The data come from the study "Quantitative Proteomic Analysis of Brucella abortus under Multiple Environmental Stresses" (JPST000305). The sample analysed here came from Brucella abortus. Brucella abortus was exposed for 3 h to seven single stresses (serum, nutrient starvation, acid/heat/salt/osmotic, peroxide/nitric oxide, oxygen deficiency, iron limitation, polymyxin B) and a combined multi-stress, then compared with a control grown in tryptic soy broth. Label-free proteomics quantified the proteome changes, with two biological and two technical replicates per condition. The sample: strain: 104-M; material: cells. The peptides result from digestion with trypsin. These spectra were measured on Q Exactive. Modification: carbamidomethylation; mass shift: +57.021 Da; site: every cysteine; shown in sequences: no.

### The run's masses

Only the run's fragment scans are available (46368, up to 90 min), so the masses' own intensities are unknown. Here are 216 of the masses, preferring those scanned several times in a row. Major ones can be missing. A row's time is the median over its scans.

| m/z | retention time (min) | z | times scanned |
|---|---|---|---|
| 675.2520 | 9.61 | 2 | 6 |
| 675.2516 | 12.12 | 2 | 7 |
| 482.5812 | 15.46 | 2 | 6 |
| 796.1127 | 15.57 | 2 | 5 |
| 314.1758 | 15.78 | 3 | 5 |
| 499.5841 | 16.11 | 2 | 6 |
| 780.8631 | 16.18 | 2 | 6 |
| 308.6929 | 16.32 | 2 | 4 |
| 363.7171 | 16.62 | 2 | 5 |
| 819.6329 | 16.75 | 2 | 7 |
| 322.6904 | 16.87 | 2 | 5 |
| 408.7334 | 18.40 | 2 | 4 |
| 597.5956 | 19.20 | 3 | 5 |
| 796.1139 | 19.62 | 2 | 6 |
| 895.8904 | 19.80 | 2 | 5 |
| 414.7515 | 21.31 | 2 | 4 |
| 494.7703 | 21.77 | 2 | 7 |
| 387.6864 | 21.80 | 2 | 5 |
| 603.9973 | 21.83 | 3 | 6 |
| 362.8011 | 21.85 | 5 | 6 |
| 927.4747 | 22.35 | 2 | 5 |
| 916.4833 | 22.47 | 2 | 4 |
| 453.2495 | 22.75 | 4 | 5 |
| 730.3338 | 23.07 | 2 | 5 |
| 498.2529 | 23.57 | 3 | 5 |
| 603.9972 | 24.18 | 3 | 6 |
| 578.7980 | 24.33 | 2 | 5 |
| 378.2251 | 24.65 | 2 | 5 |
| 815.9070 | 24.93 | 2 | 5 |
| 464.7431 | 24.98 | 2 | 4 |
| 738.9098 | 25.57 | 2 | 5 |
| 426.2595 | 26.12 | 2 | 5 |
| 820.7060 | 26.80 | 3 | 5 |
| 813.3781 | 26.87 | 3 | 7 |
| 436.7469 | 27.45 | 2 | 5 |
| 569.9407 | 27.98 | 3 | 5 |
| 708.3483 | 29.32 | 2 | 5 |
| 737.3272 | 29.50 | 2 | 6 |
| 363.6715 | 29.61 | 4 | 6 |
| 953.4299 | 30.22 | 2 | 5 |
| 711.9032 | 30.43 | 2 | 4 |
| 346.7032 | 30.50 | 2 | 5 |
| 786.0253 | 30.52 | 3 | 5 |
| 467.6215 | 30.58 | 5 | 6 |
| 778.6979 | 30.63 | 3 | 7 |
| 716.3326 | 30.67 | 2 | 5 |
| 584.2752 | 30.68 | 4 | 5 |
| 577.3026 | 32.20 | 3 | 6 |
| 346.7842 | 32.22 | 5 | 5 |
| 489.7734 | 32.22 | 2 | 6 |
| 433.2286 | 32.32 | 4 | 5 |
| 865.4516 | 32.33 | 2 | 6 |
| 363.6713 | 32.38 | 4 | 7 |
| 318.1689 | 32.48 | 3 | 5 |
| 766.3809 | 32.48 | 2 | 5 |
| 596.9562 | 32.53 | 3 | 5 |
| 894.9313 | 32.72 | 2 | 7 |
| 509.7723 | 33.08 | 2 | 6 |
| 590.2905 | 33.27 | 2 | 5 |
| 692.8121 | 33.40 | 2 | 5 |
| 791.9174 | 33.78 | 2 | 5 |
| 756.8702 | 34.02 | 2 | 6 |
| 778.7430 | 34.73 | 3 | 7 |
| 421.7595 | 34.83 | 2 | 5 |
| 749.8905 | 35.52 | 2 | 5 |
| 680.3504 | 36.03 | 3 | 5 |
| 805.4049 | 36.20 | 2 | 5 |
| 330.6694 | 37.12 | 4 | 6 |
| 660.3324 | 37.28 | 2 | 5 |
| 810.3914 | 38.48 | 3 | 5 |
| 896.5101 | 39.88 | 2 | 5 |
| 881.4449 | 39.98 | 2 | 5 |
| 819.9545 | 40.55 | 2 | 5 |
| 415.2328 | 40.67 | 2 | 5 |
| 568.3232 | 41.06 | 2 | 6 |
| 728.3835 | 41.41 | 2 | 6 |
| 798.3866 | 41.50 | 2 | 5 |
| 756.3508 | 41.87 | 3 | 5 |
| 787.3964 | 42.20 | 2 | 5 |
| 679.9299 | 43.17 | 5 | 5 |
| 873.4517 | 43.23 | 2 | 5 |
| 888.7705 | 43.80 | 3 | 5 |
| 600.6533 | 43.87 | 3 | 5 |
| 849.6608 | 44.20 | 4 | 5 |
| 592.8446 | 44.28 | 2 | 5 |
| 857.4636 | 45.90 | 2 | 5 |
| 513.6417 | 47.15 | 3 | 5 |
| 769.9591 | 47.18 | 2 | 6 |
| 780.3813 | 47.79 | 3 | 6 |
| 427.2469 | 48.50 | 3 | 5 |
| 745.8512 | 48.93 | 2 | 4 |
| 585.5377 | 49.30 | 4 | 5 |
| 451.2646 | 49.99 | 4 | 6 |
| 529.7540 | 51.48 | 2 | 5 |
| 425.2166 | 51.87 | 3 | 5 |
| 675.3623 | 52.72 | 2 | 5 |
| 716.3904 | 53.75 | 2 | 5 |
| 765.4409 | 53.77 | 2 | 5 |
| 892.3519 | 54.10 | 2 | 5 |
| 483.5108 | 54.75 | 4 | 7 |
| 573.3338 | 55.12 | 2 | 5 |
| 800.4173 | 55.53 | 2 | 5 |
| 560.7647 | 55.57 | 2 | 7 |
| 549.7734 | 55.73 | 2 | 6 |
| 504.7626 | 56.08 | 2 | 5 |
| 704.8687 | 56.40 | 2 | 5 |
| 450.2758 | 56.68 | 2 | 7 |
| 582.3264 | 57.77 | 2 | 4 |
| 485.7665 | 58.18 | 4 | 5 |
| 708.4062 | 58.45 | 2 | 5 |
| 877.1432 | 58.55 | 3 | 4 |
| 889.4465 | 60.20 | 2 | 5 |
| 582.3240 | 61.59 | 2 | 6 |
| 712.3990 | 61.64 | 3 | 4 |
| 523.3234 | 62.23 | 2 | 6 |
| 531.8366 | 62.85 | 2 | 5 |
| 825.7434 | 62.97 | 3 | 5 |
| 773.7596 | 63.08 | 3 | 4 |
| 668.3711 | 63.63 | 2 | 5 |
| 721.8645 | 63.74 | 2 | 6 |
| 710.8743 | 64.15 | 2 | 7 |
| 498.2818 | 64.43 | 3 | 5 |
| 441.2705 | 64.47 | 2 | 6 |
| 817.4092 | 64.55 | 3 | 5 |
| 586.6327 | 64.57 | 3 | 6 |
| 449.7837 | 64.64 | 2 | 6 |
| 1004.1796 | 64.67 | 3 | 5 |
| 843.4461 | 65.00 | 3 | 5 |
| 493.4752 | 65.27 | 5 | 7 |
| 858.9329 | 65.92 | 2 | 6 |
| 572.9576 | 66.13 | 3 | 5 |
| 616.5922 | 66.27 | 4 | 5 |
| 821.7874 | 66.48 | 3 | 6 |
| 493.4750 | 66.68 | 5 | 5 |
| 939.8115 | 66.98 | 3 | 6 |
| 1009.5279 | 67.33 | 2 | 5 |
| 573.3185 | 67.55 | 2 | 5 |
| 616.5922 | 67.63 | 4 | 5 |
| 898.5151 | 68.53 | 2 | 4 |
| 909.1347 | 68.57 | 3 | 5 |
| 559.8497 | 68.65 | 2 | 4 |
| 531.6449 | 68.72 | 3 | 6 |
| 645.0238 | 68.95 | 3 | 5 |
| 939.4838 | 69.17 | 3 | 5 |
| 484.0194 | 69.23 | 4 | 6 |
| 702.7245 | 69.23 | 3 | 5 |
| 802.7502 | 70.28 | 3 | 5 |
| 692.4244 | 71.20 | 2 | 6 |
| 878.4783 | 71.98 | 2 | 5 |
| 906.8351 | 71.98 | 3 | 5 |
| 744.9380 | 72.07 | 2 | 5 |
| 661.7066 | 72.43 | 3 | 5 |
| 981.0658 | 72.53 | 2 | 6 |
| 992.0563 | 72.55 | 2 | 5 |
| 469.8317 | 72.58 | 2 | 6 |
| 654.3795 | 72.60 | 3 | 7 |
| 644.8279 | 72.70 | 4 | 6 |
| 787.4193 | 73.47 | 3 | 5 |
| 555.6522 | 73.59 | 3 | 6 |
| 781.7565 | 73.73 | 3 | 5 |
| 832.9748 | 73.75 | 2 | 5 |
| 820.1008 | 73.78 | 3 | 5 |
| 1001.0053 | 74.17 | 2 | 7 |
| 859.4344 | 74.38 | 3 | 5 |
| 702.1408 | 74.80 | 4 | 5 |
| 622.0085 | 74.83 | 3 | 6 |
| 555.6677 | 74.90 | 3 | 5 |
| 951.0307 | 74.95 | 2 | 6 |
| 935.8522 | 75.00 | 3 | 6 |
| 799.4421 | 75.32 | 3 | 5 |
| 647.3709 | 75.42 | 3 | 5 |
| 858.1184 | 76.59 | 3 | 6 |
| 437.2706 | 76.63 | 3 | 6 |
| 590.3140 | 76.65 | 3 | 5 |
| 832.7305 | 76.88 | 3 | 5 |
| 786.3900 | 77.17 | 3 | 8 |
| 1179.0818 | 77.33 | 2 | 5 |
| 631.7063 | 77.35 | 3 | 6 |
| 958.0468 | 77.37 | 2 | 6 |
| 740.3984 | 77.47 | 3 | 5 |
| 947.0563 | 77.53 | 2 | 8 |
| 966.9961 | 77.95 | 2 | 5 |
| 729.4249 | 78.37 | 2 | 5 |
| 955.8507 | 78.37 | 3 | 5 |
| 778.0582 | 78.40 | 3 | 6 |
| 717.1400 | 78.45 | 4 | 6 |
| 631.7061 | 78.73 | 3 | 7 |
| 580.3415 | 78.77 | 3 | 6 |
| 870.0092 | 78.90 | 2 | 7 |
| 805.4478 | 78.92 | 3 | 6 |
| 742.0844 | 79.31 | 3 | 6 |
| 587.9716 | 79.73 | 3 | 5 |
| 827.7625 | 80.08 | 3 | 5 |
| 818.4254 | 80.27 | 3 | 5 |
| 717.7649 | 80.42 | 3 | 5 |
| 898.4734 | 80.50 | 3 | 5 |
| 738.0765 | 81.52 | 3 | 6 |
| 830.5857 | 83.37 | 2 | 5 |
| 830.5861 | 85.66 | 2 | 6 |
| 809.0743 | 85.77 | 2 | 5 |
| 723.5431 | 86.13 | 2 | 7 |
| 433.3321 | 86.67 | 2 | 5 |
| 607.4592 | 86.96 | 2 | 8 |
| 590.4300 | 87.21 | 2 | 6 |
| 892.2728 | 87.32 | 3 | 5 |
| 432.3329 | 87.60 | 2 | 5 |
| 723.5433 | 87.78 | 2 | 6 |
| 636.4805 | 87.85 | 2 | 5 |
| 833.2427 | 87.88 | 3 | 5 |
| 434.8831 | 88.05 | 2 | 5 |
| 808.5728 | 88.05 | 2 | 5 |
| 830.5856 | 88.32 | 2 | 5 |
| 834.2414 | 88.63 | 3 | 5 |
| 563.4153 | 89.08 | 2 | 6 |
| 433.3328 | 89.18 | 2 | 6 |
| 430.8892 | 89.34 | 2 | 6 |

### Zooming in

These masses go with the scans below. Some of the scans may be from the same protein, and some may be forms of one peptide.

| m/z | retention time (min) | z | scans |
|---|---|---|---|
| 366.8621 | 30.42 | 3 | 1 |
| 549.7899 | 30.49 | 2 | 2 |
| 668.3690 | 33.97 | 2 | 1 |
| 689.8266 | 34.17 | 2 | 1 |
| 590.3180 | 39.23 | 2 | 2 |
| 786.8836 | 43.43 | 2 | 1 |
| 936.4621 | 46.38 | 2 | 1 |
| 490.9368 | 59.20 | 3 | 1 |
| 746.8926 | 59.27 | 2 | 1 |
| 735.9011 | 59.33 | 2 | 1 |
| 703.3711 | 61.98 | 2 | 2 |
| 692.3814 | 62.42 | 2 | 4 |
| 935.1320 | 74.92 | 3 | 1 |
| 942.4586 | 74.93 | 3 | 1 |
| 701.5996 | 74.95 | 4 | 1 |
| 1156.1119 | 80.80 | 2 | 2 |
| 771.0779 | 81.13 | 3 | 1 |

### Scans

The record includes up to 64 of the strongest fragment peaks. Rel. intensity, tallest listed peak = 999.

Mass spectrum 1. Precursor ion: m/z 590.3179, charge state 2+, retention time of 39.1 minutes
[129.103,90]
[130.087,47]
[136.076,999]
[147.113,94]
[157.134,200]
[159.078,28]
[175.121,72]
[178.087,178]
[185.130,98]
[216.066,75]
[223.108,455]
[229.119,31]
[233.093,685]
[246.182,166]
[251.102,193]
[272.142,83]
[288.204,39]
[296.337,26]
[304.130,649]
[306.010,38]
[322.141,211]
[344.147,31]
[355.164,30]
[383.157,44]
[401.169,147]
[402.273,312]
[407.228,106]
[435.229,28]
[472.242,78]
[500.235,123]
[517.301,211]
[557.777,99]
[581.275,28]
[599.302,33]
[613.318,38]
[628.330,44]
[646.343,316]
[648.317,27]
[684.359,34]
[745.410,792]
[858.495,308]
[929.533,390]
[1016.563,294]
Peptide matches:
1. YSAIVEDGVVK (confident, 99%)
Source protein: Glutathione-dependent peroxiredoxin (BAB1_0504, Q2YMI2)
Fragment matches:
[129.103,90] y1-H2O
[130.087,47] y1-NH3
[136.076,999] imm(Y)
[147.113,94] y1
[157.134,200] internal AI-CO
[159.078,28] internal SA
[175.121,72] n/a
[178.087,178] n/a
[185.130,98] internal AI
[216.066,75] n/a
[223.108,455] a2
[229.119,31] internal VE
[233.093,685] b2-H2O
[246.182,166] y2
[251.102,193] b2
[272.142,83] n/a
[288.204,39] n/a
[296.337,26] n/a
[304.130,649] b3-H2O
[306.010,38] n/a
[322.141,211] b3
[344.147,31] internal VED
[355.164,30] n/a
[383.157,44] n/a
[401.169,147] internal VEDG
[402.273,312] y4
[407.228,106] a4
[435.229,28] b4
[472.242,78] n/a
[500.235,123] n/a
[517.301,211] y5
[557.777,99] n/a
[581.275,28] n/a
[599.302,33] n/a
[613.318,38] n/a
[628.330,44] y6-H2O
[646.343,316] y6
[648.317,27] n/a
[684.359,34] n/a
[745.410,792] y7
[858.495,308] y8
[929.533,390] y9
[1016.563,294] y10

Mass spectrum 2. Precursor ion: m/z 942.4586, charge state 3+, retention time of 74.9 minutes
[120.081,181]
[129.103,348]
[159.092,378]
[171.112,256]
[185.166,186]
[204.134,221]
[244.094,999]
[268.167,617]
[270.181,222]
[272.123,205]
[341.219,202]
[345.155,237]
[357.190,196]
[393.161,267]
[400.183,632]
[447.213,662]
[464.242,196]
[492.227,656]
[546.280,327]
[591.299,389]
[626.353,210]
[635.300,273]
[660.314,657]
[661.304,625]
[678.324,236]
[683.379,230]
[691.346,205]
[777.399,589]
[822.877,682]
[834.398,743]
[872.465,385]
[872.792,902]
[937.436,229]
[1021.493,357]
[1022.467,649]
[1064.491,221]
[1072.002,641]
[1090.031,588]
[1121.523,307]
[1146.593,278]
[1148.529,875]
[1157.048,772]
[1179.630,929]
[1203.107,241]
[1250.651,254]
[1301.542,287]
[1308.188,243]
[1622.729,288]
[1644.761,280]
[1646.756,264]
Peptide matches: no confident match

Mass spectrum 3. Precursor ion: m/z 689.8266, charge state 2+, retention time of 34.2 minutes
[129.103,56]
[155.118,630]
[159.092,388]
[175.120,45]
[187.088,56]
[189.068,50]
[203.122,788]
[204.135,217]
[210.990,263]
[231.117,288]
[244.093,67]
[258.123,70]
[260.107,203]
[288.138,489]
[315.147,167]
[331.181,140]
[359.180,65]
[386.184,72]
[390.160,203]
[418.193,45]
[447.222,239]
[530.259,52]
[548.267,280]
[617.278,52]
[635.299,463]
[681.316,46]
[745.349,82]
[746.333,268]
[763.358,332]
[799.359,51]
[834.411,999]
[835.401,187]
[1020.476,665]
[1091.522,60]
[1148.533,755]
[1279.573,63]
Peptide matches:
1. VMGAWAQSTGGEGK (confident, 99%)
Source protein: Glutathione-dependent peroxiredoxin (BAB1_0504, Q2YMI2)
Fragment matches:
[129.103,56] y1-H2O
[155.118,630] n/a
[159.092,388] imm(W)
[175.120,45] n/a
[187.088,56] n/a
[189.068,50] internal MG
[203.122,788] a2
[204.135,217] y2
[210.990,263] n/a
[231.117,288] b2
[244.093,67] internal GGE
[258.123,70] internal AW
[260.107,203] internal MGA
[288.138,489] b3
[315.147,167] internal GAW
[331.181,140] a4
[359.180,65] b4
[386.184,72] internal WAQ
[390.160,203] n/a
[418.193,45] n/a
[447.222,239] y5
[530.259,52] y6-H2O
[548.267,280] y6
[617.278,52] n/a
[635.299,463] y7
[681.316,46] precursor-NH3(2+)
[745.349,82] y8-H2O
[746.333,268] y8-NH3
[763.358,332] y8
[799.359,51] n/a
[834.411,999] n/a
[835.401,187] n/a
[1020.476,665] y10
[1091.522,60] y11
[1148.533,755] y12
[1279.573,63] y13

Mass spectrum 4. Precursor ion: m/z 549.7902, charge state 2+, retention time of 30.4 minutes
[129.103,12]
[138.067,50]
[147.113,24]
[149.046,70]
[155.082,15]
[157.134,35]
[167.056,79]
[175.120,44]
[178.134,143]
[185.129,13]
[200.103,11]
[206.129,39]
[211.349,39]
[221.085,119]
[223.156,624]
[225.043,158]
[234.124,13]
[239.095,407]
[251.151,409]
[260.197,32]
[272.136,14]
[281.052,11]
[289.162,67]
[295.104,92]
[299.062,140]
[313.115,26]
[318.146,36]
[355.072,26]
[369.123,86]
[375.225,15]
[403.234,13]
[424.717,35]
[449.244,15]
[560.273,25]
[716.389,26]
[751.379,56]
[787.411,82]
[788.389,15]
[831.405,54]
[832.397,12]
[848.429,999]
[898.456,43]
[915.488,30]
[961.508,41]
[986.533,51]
Peptide matches:
1. HLPGYLENR (confident, 99%)
Source protein: Glutathione-dependent peroxiredoxin (BAB1_0504, Q2YMI2)
Fragment matches:
[129.103,12] n/a
[138.067,50] n/a
[147.113,24] n/a
[149.046,70] n/a
[155.082,15] internal PG
[157.134,35] n/a
[167.056,79] n/a
[175.120,44] y1
[178.134,143] n/a
[185.129,13] n/a
[200.103,11] n/a
[206.129,39] n/a
[211.349,39] n/a
[221.085,119] n/a
[223.156,624] a2
[225.043,158] n/a
[234.124,13] n/a
[239.095,407] n/a
[251.151,409] b2
[260.197,32] n/a
[272.136,14] y2-NH3
[281.052,11] n/a
[289.162,67] y2
[295.104,92] n/a
[299.062,140] n/a
[313.115,26] n/a
[318.146,36] internal PGY
[355.072,26] n/a
[369.123,86] n/a
[375.225,15] n/a
[403.234,13] n/a
[424.717,35] y7(2+)
[449.244,15] n/a
[560.273,25] internal PGYLE
[716.389,26] n/a
[751.379,56] y6
[787.411,82] n/a
[788.389,15] n/a
[831.405,54] y7-NH3
[832.397,12] n/a
[848.429,999] y7
[898.456,43] n/a
[915.488,30] n/a
[961.508,41] y8
[986.533,51] n/a

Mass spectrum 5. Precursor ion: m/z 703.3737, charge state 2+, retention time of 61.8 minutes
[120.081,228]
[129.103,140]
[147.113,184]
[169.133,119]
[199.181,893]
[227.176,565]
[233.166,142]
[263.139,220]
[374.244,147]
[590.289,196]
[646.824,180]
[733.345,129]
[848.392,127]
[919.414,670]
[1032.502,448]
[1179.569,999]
Peptide matches:
1. ILFLADGSATFTK with a sodium ion in place of a proton (+21.982 Da); the site is not settled (probable, 90%)
Source protein: Glutathione-dependent peroxiredoxin (BAB1_0504, Q2YMI2)
Fragment matches:
[120.081,228] imm(F)
[129.103,140] y1-H2O
[147.113,184] y1
[169.133,119] n/a
[199.181,893] a2
[227.176,565] b2
[233.166,142] n/a
[263.139,220] n/a
[374.244,147] b3
[590.289,196] y11(2+)
[646.824,180] y12(2+)
[733.345,129] n/a
[848.392,127] n/a
[919.414,670] y9
[1032.502,448] y10
[1179.569,999] y11

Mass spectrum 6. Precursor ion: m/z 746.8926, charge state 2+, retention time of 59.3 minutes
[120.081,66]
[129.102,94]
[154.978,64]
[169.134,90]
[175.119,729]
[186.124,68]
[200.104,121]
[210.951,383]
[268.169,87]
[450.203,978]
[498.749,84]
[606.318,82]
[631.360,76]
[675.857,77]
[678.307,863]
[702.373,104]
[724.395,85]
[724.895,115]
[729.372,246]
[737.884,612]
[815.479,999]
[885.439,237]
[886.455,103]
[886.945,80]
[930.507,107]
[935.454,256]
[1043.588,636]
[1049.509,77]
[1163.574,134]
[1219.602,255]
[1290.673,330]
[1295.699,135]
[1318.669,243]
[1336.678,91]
Peptide matches:
1. AAGLDIDLSGGGLGVR with a sodium ion in place of a proton (+21.982 Da); the site is not settled (probable, 90%)
Source protein: Glutathione-dependent peroxiredoxin (BAB1_0504, Q2YMI2)
Fragment matches:
[120.081,66] n/a
[129.102,94] n/a
[154.978,64] n/a
[169.134,90] n/a
[175.119,729] y1
[186.124,68] n/a
[200.104,121] b3
[210.951,383] n/a
[268.169,87] n/a
[450.203,978] b5
[498.749,84] n/a
[606.318,82] n/a
[631.360,76] n/a
[675.857,77] y14(2+)
[678.307,863] b7
[702.373,104] y15-H2O(2+)
[724.395,85] n/a
[724.895,115] n/a
[729.372,246] n/a
[737.884,612] precursor-H2O(2+)
[815.479,999] y9
[885.439,237] n/a
[886.455,103] n/a
[886.945,80] n/a
[930.507,107] y10
[935.454,256] b10
[1043.588,636] y11
[1049.509,77] n/a
[1163.574,134] y12-NH3
[1219.602,255] b14
[1290.673,330] a15
[1295.699,135] n/a
[1318.669,243] b15
[1336.678,91] n/a

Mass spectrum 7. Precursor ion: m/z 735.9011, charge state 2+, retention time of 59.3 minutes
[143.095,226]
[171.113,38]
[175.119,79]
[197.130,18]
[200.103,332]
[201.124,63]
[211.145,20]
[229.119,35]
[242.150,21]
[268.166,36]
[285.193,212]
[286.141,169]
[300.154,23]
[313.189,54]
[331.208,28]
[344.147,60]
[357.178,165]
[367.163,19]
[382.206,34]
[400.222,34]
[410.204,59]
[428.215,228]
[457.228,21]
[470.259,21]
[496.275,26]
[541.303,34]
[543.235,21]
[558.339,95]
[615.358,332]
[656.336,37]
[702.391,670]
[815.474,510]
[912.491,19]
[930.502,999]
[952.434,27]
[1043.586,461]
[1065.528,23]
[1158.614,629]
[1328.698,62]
Against scan 6, the neutral mass is about 21.98 Da lighter. Recurring here: that scan's b3, y1, y9, y10 and y11. Shifted by that mass: that scan's b5 to 428.22.
Peptide matches:
1. AAGLDIDLSGGGLGVR (confident, 99%)
Source protein: Glutathione-dependent peroxiredoxin (BAB1_0504, Q2YMI2)
Fragment matches:
[143.095,226] n/a
[171.113,38] internal GL
[175.119,79] y1
[197.130,18] n/a
[200.103,332] b3
[201.124,63] internal LS
[211.145,20] n/a
[229.119,35] internal LD
[242.150,21] internal AGL
[268.166,36] n/a
[285.193,212] a4
[286.141,169] internal GLD
[300.154,23] n/a
[313.189,54] b4
[331.208,28] y3
[344.147,60] internal DID
[357.178,165] internal AGLD
[367.163,19] n/a
[382.206,34] n/a
[400.222,34] a5
[410.204,59] b5-H2O
[428.215,228] b5
[457.228,21] internal LDID
[470.259,21] n/a
[496.275,26] n/a
[541.303,34] b6
[543.235,21] n/a
[558.339,95] y6
[615.358,332] y7
[656.336,37] n/a
[702.391,670] y8
[815.474,510] y9
[912.491,19] y10-H2O
[930.502,999] y10
[952.434,27] n/a
[1043.586,461] y11
[1065.528,23] n/a
[1158.614,629] y12
[1328.698,62] n/a

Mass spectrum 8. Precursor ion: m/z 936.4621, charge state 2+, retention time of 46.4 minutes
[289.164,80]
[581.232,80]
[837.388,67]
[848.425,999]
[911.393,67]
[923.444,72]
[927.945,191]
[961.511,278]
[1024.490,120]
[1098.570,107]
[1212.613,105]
Relative to scan 4, the neutral mass is about 773.34 Da heavier. Recurring here: that scan's y2, y7 and y8. Moved by the same mass: scan 4's b2 to 1024.49 (b9 here).
Peptide matches:
1. TPTCSLNHLPGYLENR (probable, 90%)
Source protein: Glutathione-dependent peroxiredoxin (BAB1_0504, Q2YMI2)
Fragment matches:
[289.164,80] y2
[581.232,80] n/a
[837.388,67] n/a
[848.425,999] y7
[911.393,67] n/a
[923.444,72] n/a
[927.945,191] precursor-NH3(2+)
[961.511,278] y8
[1024.490,120] b9
[1098.570,107] y9
[1212.613,105] y10

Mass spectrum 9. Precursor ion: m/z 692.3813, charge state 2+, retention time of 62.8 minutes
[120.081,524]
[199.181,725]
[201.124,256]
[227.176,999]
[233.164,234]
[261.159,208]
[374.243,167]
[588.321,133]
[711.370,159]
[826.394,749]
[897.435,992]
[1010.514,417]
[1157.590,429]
Compared with scan 5, this peptide measures about 21.98 Da lighter. Recurring here: scan 5's b2 and b3. Moved by the same mass: scan 5's y9 to 897.44, y10 to 1010.51, y11 to 1157.59.
Peptide matches:
1. ILFLADGSATFTK (probable, 90%)
Source protein: Glutathione-dependent peroxiredoxin (BAB1_0504, Q2YMI2)
Fragment matches:
[120.081,524] imm(F)
[199.181,725] a2
[201.124,256] n/a
[227.176,999] b2
[233.164,234] internal LF-CO
[261.159,208] internal LF
[374.243,167] b3
[588.321,133] n/a
[711.370,159] y7
[826.394,749] y8
[897.435,992] y9
[1010.514,417] y10
[1157.590,429] y11

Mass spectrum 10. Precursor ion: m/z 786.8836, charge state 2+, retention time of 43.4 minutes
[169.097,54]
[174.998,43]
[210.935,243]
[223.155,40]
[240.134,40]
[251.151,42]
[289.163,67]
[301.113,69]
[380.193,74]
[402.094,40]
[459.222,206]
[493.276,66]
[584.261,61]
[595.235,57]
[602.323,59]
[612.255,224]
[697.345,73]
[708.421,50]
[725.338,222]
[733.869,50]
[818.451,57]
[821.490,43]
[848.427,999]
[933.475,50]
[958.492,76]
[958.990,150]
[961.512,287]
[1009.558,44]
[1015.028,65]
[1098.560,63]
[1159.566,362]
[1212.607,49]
Relative to scan 8, this peptide measures about 299.16 Da lighter. Recurring here: scan 8's y2, y7, y8, y9 and y10. Moved by the same mass: that scan's b9 to 725.34 (b6 here).
Peptide matches:
1. CSLNHLPGYLENR (probable, 90%)
Source protein: Glutathione-dependent peroxiredoxin (BAB1_0504, Q2YMI2)
Fragment matches:
[169.097,54] n/a
[174.998,43] n/a
[210.935,243] n/a
[223.155,40] internal HL-CO
[240.134,40] n/a
[251.151,42] internal HL
[289.163,67] y2
[301.113,69] n/a
[380.193,74] n/a
[402.094,40] n/a
[459.222,206] n/a
[493.276,66] n/a
[584.261,61] a5
[595.235,57] b5-NH3
[602.323,59] n/a
[612.255,224] b5
[697.345,73] a6
[708.421,50] n/a
[725.338,222] b6
[733.869,50] n/a
[818.451,57] n/a
[821.490,43] n/a
[848.427,999] y7
[933.475,50] n/a
[958.492,76] n/a
[958.990,150] n/a
[961.512,287] y8
[1009.558,44] n/a
[1015.028,65] n/a
[1098.560,63] y9
[1159.566,362] n/a
[1212.607,49] y10

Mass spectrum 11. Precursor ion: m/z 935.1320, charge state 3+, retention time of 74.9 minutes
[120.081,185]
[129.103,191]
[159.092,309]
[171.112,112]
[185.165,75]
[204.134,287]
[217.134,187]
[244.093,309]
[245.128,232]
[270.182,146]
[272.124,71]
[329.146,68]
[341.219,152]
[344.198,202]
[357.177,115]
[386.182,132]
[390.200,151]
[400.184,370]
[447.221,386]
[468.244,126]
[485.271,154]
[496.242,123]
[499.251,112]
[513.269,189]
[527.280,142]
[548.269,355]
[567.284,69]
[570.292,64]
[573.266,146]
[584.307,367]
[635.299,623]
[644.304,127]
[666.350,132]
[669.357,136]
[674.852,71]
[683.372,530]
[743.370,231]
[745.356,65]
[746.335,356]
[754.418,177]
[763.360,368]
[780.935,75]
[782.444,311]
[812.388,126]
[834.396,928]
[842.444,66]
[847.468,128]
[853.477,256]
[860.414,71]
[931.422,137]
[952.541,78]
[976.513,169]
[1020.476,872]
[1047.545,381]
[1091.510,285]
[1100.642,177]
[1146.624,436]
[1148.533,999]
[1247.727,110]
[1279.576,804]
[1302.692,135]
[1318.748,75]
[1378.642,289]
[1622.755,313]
Against scan 3, the neutral mass is about 1424.74 Da heavier. The peaks in common include scan 3's y5, y6, y7, y8, y10, y11, y12 and y13.
Peptide matches:
1. GVDQIAVVAVNDPFVMGAWAQSTGGEGK (confident, 99%)
Source protein: Glutathione-dependent peroxiredoxin (BAB1_0504, Q2YMI2)
Fragment matches:
[120.081,185] imm(F)
[129.103,191] a2
[159.092,309] imm(W)
[171.112,112] internal AV
[185.165,75] n/a
[204.134,287] y2
[217.134,187] internal PF-CO
[244.093,309] internal DQ
[245.128,232] internal PF
[270.182,146] internal AVV
[272.124,71] b3
[329.146,68] internal VND
[341.219,152] internal AVVA
[344.198,202] internal PFV
[357.177,115] internal DQI
[386.182,132] internal WAQ
[390.200,151] y4
[400.184,370] b4
[447.221,386] y5
[468.244,126] n/a
[485.271,154] a5
[496.242,123] b5-NH3
[499.251,112] n/a
[513.269,189] b5
[527.280,142] n/a
[548.269,355] y6
[567.284,69] b6-NH3
[570.292,64] n/a
[573.266,146] n/a
[584.307,367] b6
[635.299,623] y7
[644.304,127] n/a
[666.350,132] b7-NH3
[669.357,136] n/a
[674.852,71] n/a
[683.372,530] b7
[743.370,231] n/a
[745.356,65] y8-H2O
[746.335,356] y8-NH3
[754.418,177] n/a
[763.360,368] y8
[780.935,75] n/a
[782.444,311] b8
[812.388,126] n/a
[834.396,928] y9
[842.444,66] n/a
[847.468,128] n/a
[853.477,256] b9
[860.414,71] n/a
[931.422,137] n/a
[952.541,78] b10
[976.513,169] n/a
[1020.476,872] y10
[1047.545,381] n/a
[1091.510,285] y11
[1100.642,177] n/a
[1146.624,436] n/a
[1148.533,999] y12
[1247.727,110] n/a
[1279.576,804] y13
[1302.692,135] n/a
[1318.748,75] n/a
[1378.642,289] y14
[1622.755,313] y16
Probably mixed in: VLPLLLHGDAAFAGQGVVAECLGLSGLK, 3+, precursor 935.85. Ions: y8 847.47, y9 976.51, y10 1047.55, b11 1100.64, y11 1146.62, b13 1318.75

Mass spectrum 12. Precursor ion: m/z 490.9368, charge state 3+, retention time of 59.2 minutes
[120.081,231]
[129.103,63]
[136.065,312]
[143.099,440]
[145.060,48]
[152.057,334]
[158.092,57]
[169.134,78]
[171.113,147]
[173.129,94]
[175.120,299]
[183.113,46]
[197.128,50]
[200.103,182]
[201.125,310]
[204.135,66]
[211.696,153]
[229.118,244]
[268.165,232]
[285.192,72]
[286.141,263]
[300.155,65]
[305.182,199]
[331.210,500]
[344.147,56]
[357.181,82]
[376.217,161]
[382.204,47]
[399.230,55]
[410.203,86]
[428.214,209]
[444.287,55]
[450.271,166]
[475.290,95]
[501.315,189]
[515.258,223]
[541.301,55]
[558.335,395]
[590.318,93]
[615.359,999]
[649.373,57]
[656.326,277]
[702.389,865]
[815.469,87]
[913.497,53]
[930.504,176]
Same neutral mass as scan 7, in a different charge state and at about the same time. The peaks in common include that scan's b6, y1, y3, y6, y7, y8, y9 and y10.
Peptide matches:
1. AAGLDIDLSGGGLGVR (confident, 99%)
Source protein: Glutathione-dependent peroxiredoxin (BAB1_0504, Q2YMI2)
Fragment matches:
[120.081,231] n/a
[129.103,63] n/a
[136.065,312] n/a
[143.099,440] n/a
[145.060,48] internal SG
[152.057,334] n/a
[158.092,57] y1-NH3
[169.134,78] n/a
[171.113,147] internal GL
[173.129,94] internal LS-CO
[175.120,299] y1
[183.113,46] internal LS-H2O
[197.128,50] n/a
[200.103,182] b3
[201.125,310] internal LS
[204.135,66] n/a
[211.696,153] n/a
[229.118,244] internal LD
[268.165,232] n/a
[285.192,72] n/a
[286.141,263] internal GLD
[300.155,65] n/a
[305.182,199] n/a
[331.210,500] y3
[344.147,56] internal DID
[357.181,82] n/a
[376.217,161] n/a
[382.204,47] n/a
[399.230,55] y9-H2O(2+)
[410.203,86] b5-H2O
[428.214,209] b5
[444.287,55] y4
[450.271,166] n/a
[475.290,95] n/a
[501.315,189] y5
[515.258,223] n/a
[541.301,55] b6
[558.335,395] y6
[590.318,93] n/a
[615.359,999] y7
[649.373,57] n/a
[656.326,277] b7
[702.389,865] y8
[815.469,87] y9
[913.497,53] n/a
[930.504,176] y10

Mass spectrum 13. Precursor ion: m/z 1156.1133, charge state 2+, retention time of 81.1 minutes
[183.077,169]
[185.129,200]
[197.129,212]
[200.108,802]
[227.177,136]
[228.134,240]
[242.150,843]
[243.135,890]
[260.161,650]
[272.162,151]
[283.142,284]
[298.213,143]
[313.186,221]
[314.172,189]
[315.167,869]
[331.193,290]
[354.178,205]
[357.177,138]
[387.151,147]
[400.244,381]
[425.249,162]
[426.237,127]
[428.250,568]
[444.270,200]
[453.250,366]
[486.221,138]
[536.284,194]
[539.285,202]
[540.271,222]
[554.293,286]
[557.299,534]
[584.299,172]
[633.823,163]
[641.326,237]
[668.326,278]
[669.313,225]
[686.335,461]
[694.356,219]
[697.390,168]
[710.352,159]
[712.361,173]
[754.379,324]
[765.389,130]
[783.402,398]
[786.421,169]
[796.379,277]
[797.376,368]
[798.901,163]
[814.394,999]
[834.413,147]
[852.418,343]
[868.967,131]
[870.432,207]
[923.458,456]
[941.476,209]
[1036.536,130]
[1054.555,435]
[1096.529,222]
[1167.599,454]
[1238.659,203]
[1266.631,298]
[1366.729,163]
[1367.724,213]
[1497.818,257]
Peptide matches:
1. SLNIEEQPGQAVTSAASALLAQL (probable, 90%)
Source protein: Glutathione-dependent peroxiredoxin (BAB1_0504, Q2YMI2)
Fragment matches:
[183.077,169] n/a
[185.129,200] internal AL
[197.129,212] n/a
[200.108,802] n/a
[227.177,136] internal LL
[228.134,240] internal LN
[242.150,843] y2-H2O
[243.135,890] y2-NH3
[260.161,650] y2
[272.162,151] internal AVT
[283.142,284] internal QPG
[298.213,143] internal ALL
[313.186,221] y3-H2O
[314.172,189] y3-NH3
[315.167,869] b3
[331.193,290] y3
[354.178,205] internal PGQA
[357.177,138] internal NIE
[387.151,147] internal EEQ
[400.244,381] n/a
[425.249,162] n/a
[426.237,127] n/a
[428.250,568] b4
[444.270,200] n/a
[453.250,366] n/a
[486.221,138] internal NIEE
[536.284,194] n/a
[539.285,202] b5-H2O
[540.271,222] b5-NH3
[554.293,286] internal PGQAVT
[557.299,534] b5
[584.299,172] n/a
[633.823,163] n/a
[641.326,237] n/a
[668.326,278] b6-H2O
[669.313,225] b6-NH3
[686.335,461] b6
[694.356,219] n/a
[697.390,168] n/a
[710.352,159] n/a
[712.361,173] n/a
[754.379,324] n/a
[765.389,130] n/a
[783.402,398] n/a
[786.421,169] n/a
[796.379,277] b7-H2O
[797.376,368] b7-NH3
[798.901,163] n/a
[814.394,999] b7
[834.413,147] n/a
[852.418,343] n/a
[868.967,131] n/a
[870.432,207] n/a
[923.458,456] n/a
[941.476,209] n/a
[1036.536,130] n/a
[1054.555,435] n/a
[1096.529,222] b10
[1167.599,454] n/a
[1238.659,203] n/a
[1266.631,298] b12
[1366.729,163] n/a
[1367.724,213] n/a
[1497.818,257] y16

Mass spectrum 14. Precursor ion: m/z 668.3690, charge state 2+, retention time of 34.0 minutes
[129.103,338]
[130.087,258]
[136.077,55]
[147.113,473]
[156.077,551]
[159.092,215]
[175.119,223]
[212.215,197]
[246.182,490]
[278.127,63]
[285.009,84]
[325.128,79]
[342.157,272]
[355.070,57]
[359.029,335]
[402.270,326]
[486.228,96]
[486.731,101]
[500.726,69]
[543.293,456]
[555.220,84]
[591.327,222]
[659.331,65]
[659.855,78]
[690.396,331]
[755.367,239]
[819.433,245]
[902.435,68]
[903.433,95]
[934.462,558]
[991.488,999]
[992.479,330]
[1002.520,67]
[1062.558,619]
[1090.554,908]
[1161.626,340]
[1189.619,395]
Relative to scan 1, this peptide measures about 156.10 Da heavier. The peaks in common include scan 1's y1, y2 and y4. Shifted by that mass: scan 1's b4 to 591.33 (b5 here).
Peptide matches:
1. RYSAIVEDGVVK (confident, 99%)
Source protein: Glutathione-dependent peroxiredoxin (BAB1_0504, Q2YMI2)
Fragment matches:
[129.103,338] y1-H2O
[130.087,258] y1-NH3
[136.077,55] imm(Y)
[147.113,473] y1
[156.077,551] n/a
[159.092,215] n/a
[175.119,223] n/a
[212.215,197] n/a
[246.182,490] y2
[278.127,63] n/a
[285.009,84] n/a
[325.128,79] n/a
[342.157,272] n/a
[355.070,57] n/a
[359.029,335] n/a
[402.270,326] y4
[486.228,96] n/a
[486.731,101] n/a
[500.726,69] n/a
[543.293,456] n/a
[555.220,84] n/a
[591.327,222] b5
[659.331,65] n/a
[659.855,78] precursor-NH3(2+)
[690.396,331] b6
[755.367,239] n/a
[819.433,245] b7
[902.435,68] n/a
[903.433,95] n/a
[934.462,558] b8
[991.488,999] b9
[992.479,330] n/a
[1002.520,67] n/a
[1062.558,619] a10
[1090.554,908] b10
[1161.626,340] y11-H2O
[1189.619,395] b11

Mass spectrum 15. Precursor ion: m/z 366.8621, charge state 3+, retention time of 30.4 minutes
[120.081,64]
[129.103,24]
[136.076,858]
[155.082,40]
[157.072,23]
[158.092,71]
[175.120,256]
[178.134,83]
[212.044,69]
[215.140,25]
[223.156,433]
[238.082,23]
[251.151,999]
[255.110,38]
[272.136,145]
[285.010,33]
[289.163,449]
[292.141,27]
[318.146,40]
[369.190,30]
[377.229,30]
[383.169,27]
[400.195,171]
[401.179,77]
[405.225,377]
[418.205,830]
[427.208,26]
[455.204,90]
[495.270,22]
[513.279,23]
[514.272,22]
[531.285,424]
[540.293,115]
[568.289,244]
The same neutral mass as scan 4, in a different charge state and at about the same time. The peaks in common include that scan's b2, y1 and y2.
Peptide matches:
1. HLPGYLENR (confident, 99%)
Source protein: Glutathione-dependent peroxiredoxin (BAB1_0504, Q2YMI2)
Fragment matches:
[120.081,64] n/a
[129.103,24] n/a
[136.076,858] imm(Y)
[155.082,40] internal PG
[157.072,23] n/a
[158.092,71] y1-NH3
[175.120,256] y1
[178.134,83] n/a
[212.044,69] n/a
[215.140,25] n/a
[223.156,433] a2
[238.082,23] n/a
[251.151,999] b2
[255.110,38] n/a
[272.136,145] y2-NH3
[285.010,33] n/a
[289.163,449] y2
[292.141,27] n/a
[318.146,40] internal PGY
[369.190,30] n/a
[377.229,30] a4
[383.169,27] n/a
[400.195,171] y3-H2O
[401.179,77] y3-NH3
[405.225,377] b4
[418.205,830] y3
[427.208,26] n/a
[455.204,90] n/a
[495.270,22] n/a
[513.279,23] y4-H2O
[514.272,22] n/a
[531.285,424] y4
[540.293,115] a5
[568.289,244] b5

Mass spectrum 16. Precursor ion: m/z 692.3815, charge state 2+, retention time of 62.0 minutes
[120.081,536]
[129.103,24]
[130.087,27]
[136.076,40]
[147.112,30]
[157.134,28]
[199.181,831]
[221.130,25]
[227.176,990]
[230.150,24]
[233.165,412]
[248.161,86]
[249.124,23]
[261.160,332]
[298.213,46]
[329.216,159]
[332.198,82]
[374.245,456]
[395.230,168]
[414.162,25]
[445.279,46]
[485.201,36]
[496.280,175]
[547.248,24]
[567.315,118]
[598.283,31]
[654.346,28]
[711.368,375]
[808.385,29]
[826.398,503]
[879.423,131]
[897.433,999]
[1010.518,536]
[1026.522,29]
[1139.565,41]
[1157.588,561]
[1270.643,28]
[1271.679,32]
Same precursor as scan 9. Recurring here: that scan's b2, b3, y7, y8, y9, y10 and y11.
Peptide matches:
1. ILFLADGSATFTK (confident, 99%)
Source protein: Glutathione-dependent peroxiredoxin (BAB1_0504, Q2YMI2)
Fragment matches:
[120.081,536] imm(F)
[129.103,24] y1-H2O
[130.087,27] y1-NH3
[136.076,40] n/a
[147.112,30] y1
[157.134,28] n/a
[199.181,831] a2
[221.130,25] internal TF-CO
[227.176,990] b2
[230.150,24] y2-H2O
[233.165,412] internal LF-CO
[248.161,86] y2
[249.124,23] internal TF
[261.160,332] internal LF
[298.213,46] n/a
[329.216,159] n/a
[332.198,82] internal FLA
[374.245,456] b3
[395.230,168] y3
[414.162,25] n/a
[445.279,46] internal LFLA
[485.201,36] n/a
[496.280,175] y4
[547.248,24] n/a
[567.315,118] y5
[598.283,31] n/a
[654.346,28] y6
[711.368,375] y7
[808.385,29] y8-H2O
[826.398,503] y8
[879.423,131] y9-H2O
[897.433,999] y9
[1010.518,536] y10
[1026.522,29] n/a
[1139.565,41] y11-H2O
[1157.588,561] y11
[1270.643,28] n/a
[1271.679,32] n/a

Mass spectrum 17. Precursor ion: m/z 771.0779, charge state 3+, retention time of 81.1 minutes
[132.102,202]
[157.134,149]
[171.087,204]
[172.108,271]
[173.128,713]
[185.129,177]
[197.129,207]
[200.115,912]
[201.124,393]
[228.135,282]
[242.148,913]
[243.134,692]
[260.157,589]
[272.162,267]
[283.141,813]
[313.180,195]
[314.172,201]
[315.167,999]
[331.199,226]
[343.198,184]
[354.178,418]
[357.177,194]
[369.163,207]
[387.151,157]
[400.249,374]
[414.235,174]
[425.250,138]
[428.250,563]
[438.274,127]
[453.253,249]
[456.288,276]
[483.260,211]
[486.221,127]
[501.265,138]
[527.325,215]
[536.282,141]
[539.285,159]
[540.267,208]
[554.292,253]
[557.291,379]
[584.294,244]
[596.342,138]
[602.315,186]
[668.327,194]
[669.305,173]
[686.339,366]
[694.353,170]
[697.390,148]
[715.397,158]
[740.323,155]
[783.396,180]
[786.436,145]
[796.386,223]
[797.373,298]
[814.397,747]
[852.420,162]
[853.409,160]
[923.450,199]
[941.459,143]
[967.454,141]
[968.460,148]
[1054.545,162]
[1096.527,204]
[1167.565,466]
Same neutral mass as scan 13, at another charge and at about the same time. Recurring here: that scan's b3, b4, b5, b6, b7, b10, y2 and y3.
Peptide matches:
1. SLNIEEQPGQAVTSAASALLAQL (confident, 99%)
Source protein: Glutathione-dependent peroxiredoxin (BAB1_0504, Q2YMI2)
Fragment matches:
[132.102,202] y1
[157.134,149] internal AL-CO
[171.087,204] n/a
[172.108,271] n/a
[173.128,713] a2
[185.129,177] internal AL
[197.129,207] n/a
[200.115,912] n/a
[201.124,393] b2
[228.135,282] internal LN
[242.148,913] y2-H2O
[243.134,692] y2-NH3
[260.157,589] y2
[272.162,267] internal AVT
[283.141,813] internal QPG
[313.180,195] n/a
[314.172,201] y3-NH3
[315.167,999] b3
[331.199,226] y3
[343.198,184] internal ASAL
[354.178,418] internal PGQA
[357.177,194] internal NIE
[369.163,207] n/a
[387.151,157] internal EEQ
[400.249,374] n/a
[414.235,174] n/a
[425.250,138] n/a
[428.250,563] b4
[438.274,127] n/a
[453.253,249] n/a
[456.288,276] n/a
[483.260,211] n/a
[486.221,127] internal NIEE
[501.265,138] n/a
[527.325,215] n/a
[536.282,141] n/a
[539.285,159] b5-H2O
[540.267,208] b5-NH3
[554.292,253] internal PGQAVT
[557.291,379] b5
[584.294,244] n/a
[596.342,138] n/a
[602.315,186] n/a
[668.327,194] b6-H2O
[669.305,173] b6-NH3
[686.339,366] b6
[694.353,170] n/a
[697.390,148] n/a
[715.397,158] n/a
[740.323,155] n/a
[783.396,180] n/a
[786.436,145] n/a
[796.386,223] b7-H2O
[797.373,298] b7-NH3
[814.397,747] b7
[852.420,162] n/a
[853.409,160] n/a
[923.450,199] n/a
[941.459,143] n/a
[967.454,141] n/a
[968.460,148] b9
[1054.545,162] n/a
[1096.527,204] b10
[1167.565,466] b11

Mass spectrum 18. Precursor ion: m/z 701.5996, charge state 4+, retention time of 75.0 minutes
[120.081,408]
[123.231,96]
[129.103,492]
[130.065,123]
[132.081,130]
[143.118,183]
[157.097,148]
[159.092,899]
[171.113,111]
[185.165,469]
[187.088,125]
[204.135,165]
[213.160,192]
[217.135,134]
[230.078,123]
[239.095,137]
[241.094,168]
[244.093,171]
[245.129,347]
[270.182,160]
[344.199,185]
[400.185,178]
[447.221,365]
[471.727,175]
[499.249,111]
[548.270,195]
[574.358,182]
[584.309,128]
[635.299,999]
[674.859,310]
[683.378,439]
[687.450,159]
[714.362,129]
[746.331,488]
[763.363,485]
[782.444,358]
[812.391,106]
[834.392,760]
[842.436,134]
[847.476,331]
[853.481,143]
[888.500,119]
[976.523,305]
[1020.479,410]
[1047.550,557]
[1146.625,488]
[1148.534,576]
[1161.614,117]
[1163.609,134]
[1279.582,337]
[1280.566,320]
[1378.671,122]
The same neutral mass as scan 11, in a different charge state and at about the same time. Recurring here: that scan's y5, y6, y7, y8, y9, y10, y12 and y13.
Peptide matches:
1. GVDQIAVVAVNDPFVMGAWAQSTGGEGK (confident, 99%)
Source protein: Glutathione-dependent peroxiredoxin (BAB1_0504, Q2YMI2)
Fragment matches:
[120.081,408] imm(F)
[123.231,96] n/a
[129.103,492] a2
[130.065,123] n/a
[132.081,130] n/a
[143.118,183] internal AV-CO
[157.097,148] b2
[159.092,899] imm(W)
[171.113,111] internal AV
[185.165,469] n/a
[187.088,125] y4-NH3(2+)
[204.135,165] y2
[213.160,192] n/a
[217.135,134] internal PF-CO
[230.078,123] internal ND
[239.095,137] n/a
[241.094,168] n/a
[244.093,171] internal DQ
[245.129,347] internal PF
[270.182,160] internal AVV
[344.199,185] internal PFV
[400.185,178] b4
[447.221,365] y5
[471.727,175] n/a
[499.249,111] n/a
[548.270,195] y6
[574.358,182] n/a
[584.309,128] b6
[635.299,999] y7
[674.859,310] n/a
[683.378,439] b7
[687.450,159] n/a
[714.362,129] n/a
[746.331,488] y8-NH3
[763.363,485] y8
[782.444,358] b8
[812.391,106] n/a
[834.392,760] y9
[842.436,134] n/a
[847.476,331] n/a
[853.481,143] b9
[888.500,119] n/a
[976.523,305] n/a
[1020.479,410] y10
[1047.550,557] n/a
[1146.625,488] n/a
[1148.534,576] y12
[1161.614,117] n/a
[1163.609,134] b12-H2O
[1279.582,337] y13
[1280.566,320] n/a
[1378.671,122] n/a
Probably mixed in: VLPLLLHGDAAFAGQGVVAECLGLSGLK, 4+, precursor 702.14. Ions: b2 213.16, y6 574.36, y8 847.48, y9 976.52, y10 1047.55, y11 1146.63

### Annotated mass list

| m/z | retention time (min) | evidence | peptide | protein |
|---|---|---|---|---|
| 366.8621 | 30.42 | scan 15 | HLPGYLENR | Glutathione-dependent peroxiredoxin (Q2YMI2) |
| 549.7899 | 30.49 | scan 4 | HLPGYLENR | Glutathione-dependent peroxiredoxin (Q2YMI2) |
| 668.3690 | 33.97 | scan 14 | RYSAIVEDGVVK | Glutathione-dependent peroxiredoxin (Q2YMI2) |
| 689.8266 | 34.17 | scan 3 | VMGAWAQSTGGEGK | Glutathione-dependent peroxiredoxin (Q2YMI2) |
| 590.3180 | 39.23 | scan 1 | YSAIVEDGVVK | Glutathione-dependent peroxiredoxin (Q2YMI2) |
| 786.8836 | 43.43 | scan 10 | CSLNHLPGYLENR | Glutathione-dependent peroxiredoxin (Q2YMI2) |
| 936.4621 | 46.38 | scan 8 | TPTCSLNHLPGYLENR | Glutathione-dependent peroxiredoxin (Q2YMI2) |
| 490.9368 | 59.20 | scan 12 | AAGLDIDLSGGGLGVR | Glutathione-dependent peroxiredoxin (Q2YMI2) |
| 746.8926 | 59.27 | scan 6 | AAGLDIDLSGGGLGVR and a sodium ion in place of a proton (+21.982 Da), position not fixed by the fragments | Glutathione-dependent peroxiredoxin (Q2YMI2) |
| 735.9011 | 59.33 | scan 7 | AAGLDIDLSGGGLGVR | Glutathione-dependent peroxiredoxin (Q2YMI2) |
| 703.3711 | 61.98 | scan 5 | ILFLADGSATFTK plus a sodium ion in place of a proton (+21.982 Da), site not determined | Glutathione-dependent peroxiredoxin (Q2YMI2) |
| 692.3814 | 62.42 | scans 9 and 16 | ILFLADGSATFTK | Glutathione-dependent peroxiredoxin (Q2YMI2) |
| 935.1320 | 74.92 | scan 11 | GVDQIAVVAVNDPFVMGAWAQSTGGEGK | Glutathione-dependent peroxiredoxin (Q2YMI2) |
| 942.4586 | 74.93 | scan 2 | unassigned | - |
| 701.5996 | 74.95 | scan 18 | GVDQIAVVAVNDPFVMGAWAQSTGGEGK | Glutathione-dependent peroxiredoxin (Q2YMI2) |
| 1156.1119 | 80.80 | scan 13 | SLNIEEQPGQAVTSAASALLAQL | Glutathione-dependent peroxiredoxin (Q2YMI2) |
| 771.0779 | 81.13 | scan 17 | SLNIEEQPGQAVTSAASALLAQL | Glutathione-dependent peroxiredoxin (Q2YMI2) |

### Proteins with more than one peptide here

- Scans 1, 3, 4, 5, 6, 7, 8, 9, 10, 11, 12, 13, 14, 15, 16, 17 and 18: 10 peptides of Glutathione-dependent peroxiredoxin (BAB1_0504, Q2YMI2). These scans cover residues 46-61, 68-124 and 127-161 of its 161 residues.